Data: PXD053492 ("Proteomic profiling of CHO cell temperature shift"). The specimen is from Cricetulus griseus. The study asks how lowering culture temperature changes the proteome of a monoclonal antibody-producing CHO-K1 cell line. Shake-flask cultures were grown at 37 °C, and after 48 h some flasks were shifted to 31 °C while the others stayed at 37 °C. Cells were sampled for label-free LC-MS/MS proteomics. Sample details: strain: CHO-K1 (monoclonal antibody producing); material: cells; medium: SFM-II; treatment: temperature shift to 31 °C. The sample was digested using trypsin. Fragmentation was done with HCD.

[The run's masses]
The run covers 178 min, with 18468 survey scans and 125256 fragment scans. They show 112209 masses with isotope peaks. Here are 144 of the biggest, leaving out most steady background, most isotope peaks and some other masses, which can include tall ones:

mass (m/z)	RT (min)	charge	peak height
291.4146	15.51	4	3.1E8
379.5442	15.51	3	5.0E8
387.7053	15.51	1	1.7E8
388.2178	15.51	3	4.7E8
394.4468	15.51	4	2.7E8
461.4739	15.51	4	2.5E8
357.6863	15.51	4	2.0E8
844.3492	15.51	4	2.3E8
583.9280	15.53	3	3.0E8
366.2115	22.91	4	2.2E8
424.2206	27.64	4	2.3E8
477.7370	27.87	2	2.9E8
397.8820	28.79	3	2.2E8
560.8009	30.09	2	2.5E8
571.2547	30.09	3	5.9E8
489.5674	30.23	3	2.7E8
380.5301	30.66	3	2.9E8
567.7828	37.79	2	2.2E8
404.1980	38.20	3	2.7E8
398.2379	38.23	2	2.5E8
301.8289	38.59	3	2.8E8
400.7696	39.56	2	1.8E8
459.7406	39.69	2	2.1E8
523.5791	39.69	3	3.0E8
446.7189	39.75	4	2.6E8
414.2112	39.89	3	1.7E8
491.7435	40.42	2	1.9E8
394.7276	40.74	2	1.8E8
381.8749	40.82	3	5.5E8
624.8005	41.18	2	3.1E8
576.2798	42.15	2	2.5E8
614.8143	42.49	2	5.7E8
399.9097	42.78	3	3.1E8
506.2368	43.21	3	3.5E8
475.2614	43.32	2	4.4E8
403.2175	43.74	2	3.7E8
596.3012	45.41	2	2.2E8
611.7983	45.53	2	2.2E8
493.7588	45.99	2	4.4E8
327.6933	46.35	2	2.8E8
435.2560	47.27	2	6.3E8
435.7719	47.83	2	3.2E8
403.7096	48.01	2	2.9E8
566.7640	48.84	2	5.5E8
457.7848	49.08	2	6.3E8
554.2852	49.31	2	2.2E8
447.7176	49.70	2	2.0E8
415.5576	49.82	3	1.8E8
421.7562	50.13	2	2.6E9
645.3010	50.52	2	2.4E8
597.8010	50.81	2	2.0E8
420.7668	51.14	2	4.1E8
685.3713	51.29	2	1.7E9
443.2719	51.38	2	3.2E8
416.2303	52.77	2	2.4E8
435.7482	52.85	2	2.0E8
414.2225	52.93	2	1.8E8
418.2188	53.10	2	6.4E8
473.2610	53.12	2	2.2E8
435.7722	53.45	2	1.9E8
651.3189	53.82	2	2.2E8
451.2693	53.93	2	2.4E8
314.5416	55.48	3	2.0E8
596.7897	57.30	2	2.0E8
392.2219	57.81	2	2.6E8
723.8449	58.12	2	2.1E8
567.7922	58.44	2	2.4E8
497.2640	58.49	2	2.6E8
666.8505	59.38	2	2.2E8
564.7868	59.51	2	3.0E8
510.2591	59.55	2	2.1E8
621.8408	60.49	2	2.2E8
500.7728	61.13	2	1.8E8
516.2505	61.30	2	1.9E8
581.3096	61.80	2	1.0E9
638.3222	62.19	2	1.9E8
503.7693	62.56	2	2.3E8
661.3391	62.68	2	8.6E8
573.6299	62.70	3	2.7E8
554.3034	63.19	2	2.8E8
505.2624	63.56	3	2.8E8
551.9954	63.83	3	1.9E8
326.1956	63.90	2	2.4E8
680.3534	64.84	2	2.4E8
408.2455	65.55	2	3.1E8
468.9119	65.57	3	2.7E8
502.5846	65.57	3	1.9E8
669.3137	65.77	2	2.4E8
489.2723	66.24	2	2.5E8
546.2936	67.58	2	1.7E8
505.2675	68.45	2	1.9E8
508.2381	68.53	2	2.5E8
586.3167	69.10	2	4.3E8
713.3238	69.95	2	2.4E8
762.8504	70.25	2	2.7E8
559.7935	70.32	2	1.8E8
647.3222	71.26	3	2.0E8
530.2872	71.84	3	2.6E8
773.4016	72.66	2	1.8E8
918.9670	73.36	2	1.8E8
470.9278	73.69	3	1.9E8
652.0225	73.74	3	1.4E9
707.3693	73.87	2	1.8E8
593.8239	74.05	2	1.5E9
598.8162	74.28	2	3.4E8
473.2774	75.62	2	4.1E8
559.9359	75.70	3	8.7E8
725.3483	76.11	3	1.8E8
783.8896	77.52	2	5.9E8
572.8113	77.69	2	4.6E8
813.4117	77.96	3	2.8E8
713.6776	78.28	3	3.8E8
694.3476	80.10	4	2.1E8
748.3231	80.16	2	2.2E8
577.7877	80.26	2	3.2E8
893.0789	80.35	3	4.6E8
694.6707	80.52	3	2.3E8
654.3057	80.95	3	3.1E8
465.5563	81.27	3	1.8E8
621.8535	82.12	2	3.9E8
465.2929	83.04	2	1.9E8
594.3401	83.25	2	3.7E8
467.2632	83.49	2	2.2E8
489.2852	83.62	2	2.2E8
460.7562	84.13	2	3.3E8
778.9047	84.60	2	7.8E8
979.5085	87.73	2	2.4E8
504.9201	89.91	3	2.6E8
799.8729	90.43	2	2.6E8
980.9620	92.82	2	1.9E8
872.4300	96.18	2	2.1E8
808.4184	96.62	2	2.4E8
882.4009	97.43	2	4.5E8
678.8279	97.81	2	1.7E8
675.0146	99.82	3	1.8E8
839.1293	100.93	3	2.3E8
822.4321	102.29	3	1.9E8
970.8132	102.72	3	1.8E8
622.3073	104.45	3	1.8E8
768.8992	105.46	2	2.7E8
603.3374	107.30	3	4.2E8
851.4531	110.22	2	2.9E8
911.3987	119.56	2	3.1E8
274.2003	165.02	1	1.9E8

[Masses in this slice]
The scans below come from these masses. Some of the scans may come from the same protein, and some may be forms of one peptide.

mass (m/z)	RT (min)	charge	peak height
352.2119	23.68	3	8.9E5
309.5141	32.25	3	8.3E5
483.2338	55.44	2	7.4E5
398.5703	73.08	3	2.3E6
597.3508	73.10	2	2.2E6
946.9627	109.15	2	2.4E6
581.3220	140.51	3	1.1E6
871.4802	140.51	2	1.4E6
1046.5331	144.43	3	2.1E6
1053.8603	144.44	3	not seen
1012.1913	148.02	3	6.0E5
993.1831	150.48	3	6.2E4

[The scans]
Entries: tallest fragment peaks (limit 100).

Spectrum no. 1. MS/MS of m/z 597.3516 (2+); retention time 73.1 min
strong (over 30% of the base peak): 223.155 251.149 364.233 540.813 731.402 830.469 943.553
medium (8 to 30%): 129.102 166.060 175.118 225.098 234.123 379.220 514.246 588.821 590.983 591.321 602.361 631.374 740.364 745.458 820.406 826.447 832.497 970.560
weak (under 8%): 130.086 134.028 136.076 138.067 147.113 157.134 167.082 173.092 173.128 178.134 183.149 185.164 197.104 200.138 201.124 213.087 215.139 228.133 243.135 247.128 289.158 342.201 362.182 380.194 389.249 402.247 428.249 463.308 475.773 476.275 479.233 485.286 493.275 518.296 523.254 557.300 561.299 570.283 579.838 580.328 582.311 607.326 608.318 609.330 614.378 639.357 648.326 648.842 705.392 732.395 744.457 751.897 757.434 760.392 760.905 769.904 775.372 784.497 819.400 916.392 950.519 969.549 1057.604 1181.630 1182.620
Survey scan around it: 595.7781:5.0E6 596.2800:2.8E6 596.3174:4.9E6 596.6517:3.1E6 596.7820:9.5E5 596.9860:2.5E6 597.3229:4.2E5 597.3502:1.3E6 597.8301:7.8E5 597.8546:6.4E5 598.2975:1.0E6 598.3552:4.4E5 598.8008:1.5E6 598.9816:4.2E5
Fragment ions: 175.118 (y1), 289.158 (y2), 402.247 (y3), 602.361 (y5), 731.402 (y6), 830.469 (y7), 943.553 (y8), 540.813 (y9^2), 251.149 (b2), 364.233 (b3), 223.155 (a2), 173.128 (internal SL-CO), 200.138 (internal LN-CO), 201.124 (internal SL), 228.133 (internal LN), 342.201 (internal LVE), 428.249 (internal SLLN)
Ranked matches: {"LHLVESLLNR": "very strong, 99%"}
Protein: Proteasome adapter and scaffold protein ECM29 (Ecpas, A0A8C2MRC7)
Apparently also in the isolation window: HLEINPDHSIIETLR/3 at m/z 596.32, with 380.194 (b3), 389.249 (y3), 493.275 (b4), 518.296 (y4), 631.374 (y5), 744.457 (y6), 819.400 (b7)

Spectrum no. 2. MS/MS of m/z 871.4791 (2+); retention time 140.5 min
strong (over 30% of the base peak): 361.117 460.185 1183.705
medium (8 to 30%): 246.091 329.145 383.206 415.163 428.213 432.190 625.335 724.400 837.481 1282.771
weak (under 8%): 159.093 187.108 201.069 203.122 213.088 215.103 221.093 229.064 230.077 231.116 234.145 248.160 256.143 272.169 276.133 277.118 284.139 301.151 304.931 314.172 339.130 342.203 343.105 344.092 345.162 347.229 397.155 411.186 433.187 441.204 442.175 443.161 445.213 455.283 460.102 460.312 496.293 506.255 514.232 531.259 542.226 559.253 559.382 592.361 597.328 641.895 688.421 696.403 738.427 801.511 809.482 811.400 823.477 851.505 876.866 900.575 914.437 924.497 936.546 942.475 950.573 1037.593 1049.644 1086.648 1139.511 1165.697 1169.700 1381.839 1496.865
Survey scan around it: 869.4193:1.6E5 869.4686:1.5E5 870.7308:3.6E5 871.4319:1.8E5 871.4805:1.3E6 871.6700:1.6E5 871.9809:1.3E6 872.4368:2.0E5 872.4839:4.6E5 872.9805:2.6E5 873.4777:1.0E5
Fragment ions: 234.145 (y2), 347.229 (y3), 460.312 (y4), 559.382 (y5), 688.421 (y6), 801.511 (y7), 900.575 (y8), 1086.648 (y9), 1183.705 (y10), 592.361 (y10^2), 1282.771 (y11), 641.895 (y11^2), 1381.839 (y12), 1496.865 (y13), 246.091 (b2), 361.117 (b3), 460.185 (b4), 559.253 (b5), 1165.697 (y10-H2O), 229.064 (b2-NH3), 343.105 (b3-H2O), 344.092 (b3-NH3), 442.175 (b4-H2O), 443.161 (b4-NH3), 542.226 (b5-NH3), 432.190 (a4), 531.259 (a5), 187.108 (internal DV-CO), 215.103 (internal DV), 230.077 (internal ND), 256.143 (internal PW-CO), 284.139 (internal PW), 314.172 (internal DVV), 329.145 (internal NDV), 342.203 (internal VLE), 383.206 (internal VPW), 428.213 (internal NDVV), 455.283 (internal LEVI), 496.293 (internal PWVL), 625.335 (internal PWVLE), 724.400 (internal PWVLEV), 159.093 (imm(W))
Ranked matches: {"MNDVVPWVLEVILSK": "very strong, 99%"}
Protein: Proteasome adapter and scaffold protein ECM29 (Ecpas, A0A8C2MRC7)

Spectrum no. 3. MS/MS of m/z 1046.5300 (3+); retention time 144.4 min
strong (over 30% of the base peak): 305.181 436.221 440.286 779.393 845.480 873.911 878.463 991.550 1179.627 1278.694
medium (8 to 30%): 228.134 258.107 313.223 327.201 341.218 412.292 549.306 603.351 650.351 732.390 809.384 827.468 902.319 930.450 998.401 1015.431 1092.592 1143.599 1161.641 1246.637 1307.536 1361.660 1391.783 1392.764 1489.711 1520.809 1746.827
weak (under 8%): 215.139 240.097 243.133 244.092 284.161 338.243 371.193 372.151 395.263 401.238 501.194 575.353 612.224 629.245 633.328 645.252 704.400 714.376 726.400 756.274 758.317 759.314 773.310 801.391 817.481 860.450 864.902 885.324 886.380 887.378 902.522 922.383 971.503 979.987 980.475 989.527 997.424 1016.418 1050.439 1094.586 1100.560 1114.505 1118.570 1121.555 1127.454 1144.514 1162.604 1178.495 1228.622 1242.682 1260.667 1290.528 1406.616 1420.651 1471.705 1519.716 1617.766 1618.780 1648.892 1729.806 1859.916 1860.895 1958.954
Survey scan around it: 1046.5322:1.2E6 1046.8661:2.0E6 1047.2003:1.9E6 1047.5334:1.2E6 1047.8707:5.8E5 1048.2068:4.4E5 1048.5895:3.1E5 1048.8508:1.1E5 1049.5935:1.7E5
Fragment ions: 305.181 (y3), 436.221 (y4), 549.306 (y5), 650.351 (y6), 779.393 (y7), 878.463 (y8), 991.550 (y9), 1092.592 (y10), 1179.627 (y11), 1278.694 (y12), 1391.783 (y13), 1520.809 (y14), 1648.892 (y15), 228.134 (b3), 341.218 (b4), 440.286 (b5), 603.351 (b6), 732.390 (b7), 845.480 (b8), 989.527 (b10), 1118.570 (b11), 1246.637 (b12), 1361.660 (b13), 1489.711 (b14), 1617.766 (b15), 1746.827 (b16), 1859.916 (b17), 1958.954 (b18), 633.328 (y6-NH3), 860.450 (y8-H2O), 1162.604 (y11-NH3), 714.376 (b7-H2O), 827.468 (b8-H2O), 1100.560 (b11-H2O), 1228.622 (b12-H2O), 1471.705 (b14-H2O), 1729.806 (b16-NH3), 313.223 (a4), 412.292 (a5), 575.353 (a6), 704.400 (a7), 817.481 (a8), 215.139 (internal TL), 240.097 (internal EQ-H2O), 243.133 (internal EL), 244.092 (internal QD), 258.107 (internal EQ), 371.193 (internal QEL), 372.151 (internal QDQ), 401.238 (internal LVST), 501.194 (internal EQDQ), 1618.780 (b15 13C)
Ranked matches: {"GLGLVYELGSEQDQQELVSTLVETLMTGK": "very strong, 99%"}
Protein: Proteasome adapter and scaffold protein ECM29 (Ecpas, A0A8C2MRC7)

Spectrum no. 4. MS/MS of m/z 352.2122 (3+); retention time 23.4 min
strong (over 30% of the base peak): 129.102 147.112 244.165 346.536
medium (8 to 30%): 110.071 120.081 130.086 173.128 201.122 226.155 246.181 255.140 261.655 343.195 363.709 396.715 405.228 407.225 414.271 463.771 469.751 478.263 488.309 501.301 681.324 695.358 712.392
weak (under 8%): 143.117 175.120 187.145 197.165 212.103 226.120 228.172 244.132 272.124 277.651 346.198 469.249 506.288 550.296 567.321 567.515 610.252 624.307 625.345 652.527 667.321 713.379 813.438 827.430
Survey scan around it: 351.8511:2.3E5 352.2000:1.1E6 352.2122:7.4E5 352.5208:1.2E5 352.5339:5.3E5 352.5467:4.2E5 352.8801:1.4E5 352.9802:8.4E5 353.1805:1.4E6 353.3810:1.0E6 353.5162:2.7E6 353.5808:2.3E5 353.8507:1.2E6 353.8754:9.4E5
Fragment ions: 147.112 (y1), 246.181 (y2), 488.309 (y4), 363.709 (y6^2), 813.438 (y7), 407.225 (y7^2), 463.771 (y8^2), 567.321 (b5), 405.228 (b7^2), 129.102 (y1-H2O), 130.086 (y1-NH3), 550.296 (b5-NH3), 396.715 (b7-NH3^2), 346.536 (precursor-NH3^3), 110.071 (imm(H))
Ranked matches: {"KLSTHIEVK": "very strong, 99%"}
Protein: Proteasome adapter and scaffold protein ECM29 (Ecpas, A0A8C2MRC7)
Apparently also in the isolation window: VKDPNSGLPK/3 at m/z 352.20, with 228.172 (b2), 244.165 (y2), 343.195 (b3), 414.271 (y4), 501.301 (y5), 712.392 (y7)

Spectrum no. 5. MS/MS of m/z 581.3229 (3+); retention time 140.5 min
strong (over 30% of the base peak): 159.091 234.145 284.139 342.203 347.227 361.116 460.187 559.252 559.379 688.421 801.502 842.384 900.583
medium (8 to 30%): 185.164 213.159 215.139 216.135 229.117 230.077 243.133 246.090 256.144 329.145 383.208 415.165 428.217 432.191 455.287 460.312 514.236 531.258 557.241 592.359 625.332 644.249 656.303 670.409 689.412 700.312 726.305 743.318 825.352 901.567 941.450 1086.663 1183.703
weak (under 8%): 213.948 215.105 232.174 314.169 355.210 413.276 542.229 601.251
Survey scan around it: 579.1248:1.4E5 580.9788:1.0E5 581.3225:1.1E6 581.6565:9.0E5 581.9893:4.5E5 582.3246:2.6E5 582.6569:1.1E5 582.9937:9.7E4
Same neutral mass as scan 2, at another charge and at about the same time. Shared peaks include scan 2's y3, y4, y5, y6, y7, y9, y10 and y10^2.
Fragment ions: 234.145 (y2), 347.227 (y3), 460.312 (y4), 559.379 (y5), 688.421 (y6), 801.502 (y7), 1086.663 (y9), 1183.703 (y10), 592.359 (y10^2), 246.090 (b2), 361.116 (b3), 460.187 (b4), 559.252 (b5), 656.303 (b6), 842.384 (b7), 941.450 (b8), 216.135 (y2-H2O), 670.409 (y6-H2O), 542.229 (b5-NH3), 825.352 (b7-NH3), 432.191 (a4), 531.258 (a5), 185.164 (internal VL-CO), 213.159 (internal VL), 215.139 (internal LE-CO), 229.117 (internal EV), 230.077 (internal ND), 243.133 (internal LE), 256.144 (internal PW-CO), 284.139 (internal PW), 314.169 (internal DVV), 329.145 (internal NDV), 342.203 (internal VLE), 383.208 (internal VPW), 413.276 (internal VILS), 455.287 (internal LEVI), 625.332 (internal PWVLE), 159.091 (imm(W))
Ranked matches: {"MNDVVPWVLEVILSK": "very strong, 99%"}
Protein: Proteasome adapter and scaffold protein ECM29 (Ecpas, A0A8C2MRC7)

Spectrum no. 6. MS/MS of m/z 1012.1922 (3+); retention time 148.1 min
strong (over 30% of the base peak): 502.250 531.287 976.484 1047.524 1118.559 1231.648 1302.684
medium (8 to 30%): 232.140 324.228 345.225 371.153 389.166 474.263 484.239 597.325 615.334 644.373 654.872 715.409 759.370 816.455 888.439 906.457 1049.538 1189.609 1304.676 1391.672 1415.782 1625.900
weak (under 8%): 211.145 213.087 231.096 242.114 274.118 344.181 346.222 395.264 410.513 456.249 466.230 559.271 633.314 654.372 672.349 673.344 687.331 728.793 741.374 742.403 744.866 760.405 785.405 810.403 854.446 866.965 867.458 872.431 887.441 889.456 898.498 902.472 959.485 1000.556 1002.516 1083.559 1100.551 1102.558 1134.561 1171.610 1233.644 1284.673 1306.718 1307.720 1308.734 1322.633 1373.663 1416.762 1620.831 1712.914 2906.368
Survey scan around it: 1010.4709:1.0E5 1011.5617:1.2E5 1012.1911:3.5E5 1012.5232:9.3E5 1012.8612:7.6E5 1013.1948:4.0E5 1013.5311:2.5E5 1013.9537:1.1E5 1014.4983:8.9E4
Fragment ions: 232.140 (y2), 345.225 (y3), 474.263 (y4), 531.287 (y5), 644.373 (y6), 715.409 (y7), 816.455 (y8), 976.484 (y9), 1047.524 (y10), 1118.559 (y11), 1231.648 (y12), 1302.684 (y13), 1625.900 (y16), 1712.914 (y17), 389.166 (b4), 502.250 (b5), 615.334 (b6), 672.349 (b7), 906.457 (b9), 1134.561 (b11), 1322.633 (b13), 456.249 (y4-H2O), 1100.551 (y11-H2O), 1284.673 (y13-H2O), 898.498 (y18-H2O^2), 242.114 (b3-H2O), 371.153 (b4-H2O), 484.239 (b5-H2O), 597.325 (b6-H2O), 741.374 (b8-H2O), 888.439 (b9-H2O), 1391.672 (b14-H2O), 211.145 (internal PL), 213.087 (internal TE-H2O), 231.096 (internal TE), 324.228 (internal PLL), 344.181 (internal TEI), 395.264 (internal PLLA)
Ranked matches: {"SATEIIGSFLDSTSPLLAIAAC(cam)TALGEIGR": "very strong, 99%"}
Protein: Proteasome adapter and scaffold protein ECM29 (Ecpas, A0A8C2MRC7)

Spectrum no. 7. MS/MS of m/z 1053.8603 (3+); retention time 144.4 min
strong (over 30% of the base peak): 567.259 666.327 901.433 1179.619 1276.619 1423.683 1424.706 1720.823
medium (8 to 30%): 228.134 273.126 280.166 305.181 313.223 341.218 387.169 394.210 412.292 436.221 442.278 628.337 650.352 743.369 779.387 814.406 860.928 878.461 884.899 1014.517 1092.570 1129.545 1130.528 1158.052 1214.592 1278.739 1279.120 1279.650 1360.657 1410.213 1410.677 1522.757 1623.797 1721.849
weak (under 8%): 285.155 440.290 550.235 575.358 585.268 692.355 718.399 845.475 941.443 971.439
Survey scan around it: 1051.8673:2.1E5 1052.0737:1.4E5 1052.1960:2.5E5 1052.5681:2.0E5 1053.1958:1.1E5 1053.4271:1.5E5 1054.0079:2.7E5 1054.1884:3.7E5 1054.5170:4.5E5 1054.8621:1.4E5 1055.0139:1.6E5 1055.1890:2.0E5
Fragment ions: 305.181 (y3), 436.221 (y4), 650.352 (y6), 779.387 (y7), 878.461 (y8), 1179.619 (y11), 1129.545 (y20^2), 1158.052 (y21^2), 1214.592 (y22^2), 1279.120 (y23^2), 1360.657 (y24^2), 228.134 (b3), 341.218 (b4), 440.290 (b5), 845.475 (b8), 313.223 (a4), 412.292 (a5)
Ranked matches: {"GLGLVYELGSEQDQQELVSTLVETLMTGK + a sodium ion in place of a proton (+21.982 Da) (site open)": "weak, 40%"}
Protein: Proteasome adapter and scaffold protein ECM29 (Ecpas, A0A8C2MRC7), if the peptide is right

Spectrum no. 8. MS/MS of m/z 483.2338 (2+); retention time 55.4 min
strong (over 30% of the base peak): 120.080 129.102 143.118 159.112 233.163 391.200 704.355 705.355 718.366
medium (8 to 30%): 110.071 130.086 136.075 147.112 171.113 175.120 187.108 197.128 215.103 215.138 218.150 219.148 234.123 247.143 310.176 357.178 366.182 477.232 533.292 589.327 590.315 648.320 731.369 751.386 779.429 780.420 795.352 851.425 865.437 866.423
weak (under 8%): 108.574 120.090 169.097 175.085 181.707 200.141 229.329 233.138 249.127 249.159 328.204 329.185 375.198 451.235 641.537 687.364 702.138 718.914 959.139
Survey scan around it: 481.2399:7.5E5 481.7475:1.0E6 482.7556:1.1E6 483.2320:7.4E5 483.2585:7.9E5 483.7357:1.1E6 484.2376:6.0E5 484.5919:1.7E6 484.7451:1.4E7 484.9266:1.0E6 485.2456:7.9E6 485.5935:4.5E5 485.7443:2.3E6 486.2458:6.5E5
Fragment ions: 147.112 (y1), 218.150 (y2), 533.292 (y5), 648.320 (y6), 795.352 (y7), 171.113 (b2), 129.102 (y1-H2O), 130.086 (y1-NH3), 200.141 (y2-H2O), 329.185 (y3-H2O), 143.118 (a2), 451.235 (precursor-CH4SO^2)
Ranked matches: {"GLM(ox)DSVEAK": "very strong, 99%"}
Protein: Proteasome adapter and scaffold protein ECM29 (Ecpas, A0A8C2MRC7)
Apparently also in the isolation window: VFETLEAR/2 at m/z 482.76, with 175.120 (y1), 247.143 (b2), 375.198 (y3), 477.232 (b4), 589.327 (y5), 590.315 (b5), 865.437 (y7)

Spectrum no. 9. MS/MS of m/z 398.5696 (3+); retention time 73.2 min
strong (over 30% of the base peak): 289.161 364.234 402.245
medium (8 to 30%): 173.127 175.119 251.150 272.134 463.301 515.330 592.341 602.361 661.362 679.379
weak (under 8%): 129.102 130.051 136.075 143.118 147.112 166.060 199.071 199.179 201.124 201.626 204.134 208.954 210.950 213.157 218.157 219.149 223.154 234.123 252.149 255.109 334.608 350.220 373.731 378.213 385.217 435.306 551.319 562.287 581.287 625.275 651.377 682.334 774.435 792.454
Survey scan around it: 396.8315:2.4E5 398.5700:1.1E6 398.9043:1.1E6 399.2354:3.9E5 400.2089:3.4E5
Same neutral mass as scan 1, at another charge and at about the same time. Shared peaks include that scan's b2, b3, y1, y2, y3 and y5.
Fragment ions: 175.119 (y1), 289.161 (y2), 402.245 (y3), 201.626 (y3^2), 515.330 (y4), 602.361 (y5), 251.150 (b2), 364.234 (b3), 463.301 (b4), 592.341 (b5), 679.379 (b6), 792.454 (b7), 272.134 (y2-NH3), 385.217 (y3-NH3), 661.362 (b6-H2O), 223.154 (a2), 435.306 (a4), 651.377 (a6), 173.127 (internal SL-CO), 201.124 (internal SL), 213.157 (internal LV), 350.220 (internal HLV)
Ranked matches: {"LHLVESLLNR": "very strong, 99%"}
Protein: Proteasome adapter and scaffold protein ECM29 (Ecpas, A0A8C2MRC7)

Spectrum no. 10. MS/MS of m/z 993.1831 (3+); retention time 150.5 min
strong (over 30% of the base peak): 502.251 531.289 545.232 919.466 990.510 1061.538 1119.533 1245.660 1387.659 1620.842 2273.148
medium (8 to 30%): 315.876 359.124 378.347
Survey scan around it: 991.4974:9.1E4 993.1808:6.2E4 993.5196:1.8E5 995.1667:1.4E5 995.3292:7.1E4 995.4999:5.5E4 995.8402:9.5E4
Relative to scan 6, this peptide measures about 57.03 Da lighter. The peaks in common include scan 6's b5 and y5. Shifted by that mass: that scan's y9 to 919.466, y10 to 990.510, y11 to 1061.538, y13 to 1245.660.
Fragment ions: 531.289 (y5), 919.466 (y9), 990.510 (y10), 1061.538 (y11), 1245.660 (y13), 502.251 (b5)
Ranked matches: {"SATEIIGSFLDSTSPLLAIAACTALGEIGR": "weak, 60%"}
Protein: Proteasome adapter and scaffold protein ECM29 (Ecpas, A0A8C2MRC7), if the peptide is right

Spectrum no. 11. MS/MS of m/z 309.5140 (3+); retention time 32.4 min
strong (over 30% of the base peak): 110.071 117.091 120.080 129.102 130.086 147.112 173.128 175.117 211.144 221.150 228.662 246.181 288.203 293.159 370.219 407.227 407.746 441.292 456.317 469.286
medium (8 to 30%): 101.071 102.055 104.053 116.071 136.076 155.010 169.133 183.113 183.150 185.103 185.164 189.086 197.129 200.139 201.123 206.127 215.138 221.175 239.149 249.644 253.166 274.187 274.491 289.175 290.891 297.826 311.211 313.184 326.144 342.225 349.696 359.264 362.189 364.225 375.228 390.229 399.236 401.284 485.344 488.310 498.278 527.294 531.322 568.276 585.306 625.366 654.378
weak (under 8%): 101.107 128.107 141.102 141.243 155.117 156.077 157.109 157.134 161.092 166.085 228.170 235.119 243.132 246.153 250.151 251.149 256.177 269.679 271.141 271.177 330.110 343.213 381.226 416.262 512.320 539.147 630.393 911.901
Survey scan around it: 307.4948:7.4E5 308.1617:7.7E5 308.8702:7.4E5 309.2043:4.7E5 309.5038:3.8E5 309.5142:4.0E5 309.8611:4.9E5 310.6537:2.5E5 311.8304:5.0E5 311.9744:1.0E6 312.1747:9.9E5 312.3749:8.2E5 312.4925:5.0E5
Relative to scan 4, this peptide measures about 128.09 Da lighter. Shared peaks include scan 4's y1, y2, y4 and y7^2.
Fragment ions: 147.112 (y1), 246.181 (y2), 488.310 (y4), 625.366 (y5), 313.184 (y5^2), 407.227 (y7^2), 201.123 (b2), 129.102 (y1-H2O), 130.086 (y1-NH3), 228.170 (y2-H2O), 183.113 (b2-H2O), 173.128 (a2), 326.144 (internal STH), 101.107 (imm(K)), 102.055 (imm(E)), 110.071 (imm(H))
Ranked matches: {"LSTHIEVK": "very strong, 99%"}
Protein: Proteasome adapter and scaffold protein ECM29 (Ecpas, A0A8C2MRC7)
Apparently also in the isolation window: VRGGVPLVK/3 at m/z 308.87, with 256.177 (b2), 359.264 (y3), 370.219 (b4), 456.317 (y4), 469.286 (b5)

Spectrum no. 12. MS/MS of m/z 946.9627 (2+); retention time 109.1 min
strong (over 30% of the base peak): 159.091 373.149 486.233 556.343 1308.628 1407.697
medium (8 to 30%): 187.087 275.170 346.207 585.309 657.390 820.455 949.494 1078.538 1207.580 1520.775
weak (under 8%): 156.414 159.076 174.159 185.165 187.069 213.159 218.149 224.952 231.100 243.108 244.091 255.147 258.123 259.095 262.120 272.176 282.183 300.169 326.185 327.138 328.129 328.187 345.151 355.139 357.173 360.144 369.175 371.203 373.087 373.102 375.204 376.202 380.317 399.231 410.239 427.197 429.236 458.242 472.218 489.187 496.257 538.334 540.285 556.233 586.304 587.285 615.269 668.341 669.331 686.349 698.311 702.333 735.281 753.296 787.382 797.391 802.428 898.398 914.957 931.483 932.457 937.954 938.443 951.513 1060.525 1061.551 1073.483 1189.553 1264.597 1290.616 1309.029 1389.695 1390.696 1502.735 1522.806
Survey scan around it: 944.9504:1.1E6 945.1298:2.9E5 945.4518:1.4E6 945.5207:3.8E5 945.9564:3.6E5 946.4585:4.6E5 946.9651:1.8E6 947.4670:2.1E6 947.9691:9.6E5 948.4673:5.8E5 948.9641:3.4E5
Fragment ions: 218.149 (y2), 275.170 (y3), 346.207 (y4), 556.343 (y6), 657.390 (y7), 820.455 (y8), 949.494 (y9), 1078.538 (y10), 1207.580 (y11), 1308.628 (y12), 1407.697 (y13), 1520.775 (y14), 187.069 (b2), 373.149 (b3), 486.233 (b4), 686.349 (b6), 1073.483 (b9), 931.483 (y9-H2O), 1060.525 (y10-H2O), 1290.616 (y12-H2O), 1389.695 (y13-H2O), 355.139 (b3-H2O), 668.341 (b6-H2O), 159.076 (a2), 345.151 (a3), 937.954 (precursor-H2O^2), 938.443 (precursor-NH3^2), 185.165 (internal LV-CO), 213.159 (internal LV), 258.123 (internal AW), 272.176 (internal WL-CO), 282.183 (internal PLA), 300.169 (internal WL), 371.203 (internal AWL), 410.239 (internal PLAGA), 159.091 (imm(W)), 1390.696 (y13-H2O 13C)
Ranked matches: {"DAWLVTEEEYTPLAGAK": "very strong, 99%"}
Protein: Proteasome adapter and scaffold protein ECM29 (Ecpas, A0A8C2MRC7)

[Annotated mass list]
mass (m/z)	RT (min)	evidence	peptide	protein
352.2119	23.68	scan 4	KLSTHIEVK	Ecpas
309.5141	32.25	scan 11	LSTHIEVK	Ecpas
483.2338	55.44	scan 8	GLM(ox)DSVEAK	Ecpas
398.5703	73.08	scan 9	LHLVESLLNR	Ecpas
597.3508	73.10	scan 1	LHLVESLLNR	Ecpas
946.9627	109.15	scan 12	DAWLVTEEEYTPLAGAK	Ecpas
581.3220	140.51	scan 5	MNDVVPWVLEVILSK	Ecpas
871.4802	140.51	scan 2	MNDVVPWVLEVILSK	Ecpas
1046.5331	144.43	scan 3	GLGLVYELGSEQDQQELVSTLVETLMTGK	Ecpas
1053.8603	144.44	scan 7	GLGLVYELGSEQDQQELVSTLVETLMTGK + a sodium ion in place of a proton (+21.982 Da) (site open) (only a guess)	Ecpas, if the peptide is right
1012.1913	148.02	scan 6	SATEIIGSFLDSTSPLLAIAAC(cam)TALGEIGR	Ecpas
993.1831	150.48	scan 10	SATEIIGSFLDSTSPLLAIAACTALGEIGR (uncertain)	Ecpas, if the peptide is right

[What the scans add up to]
- Scans 1, 2, 3, 4, 5, 6, 8, 9, 11 and 12: 8 peptides of Proteasome adapter and scaffold protein ECM29 (Ecpas, A0A8C2MRC7). These scans cover residues 787-816, 832-841, 878-886, 912-943, 966-974 and 1002-1030 of its 1839 residues. Scans 7 and 10 may belong here too.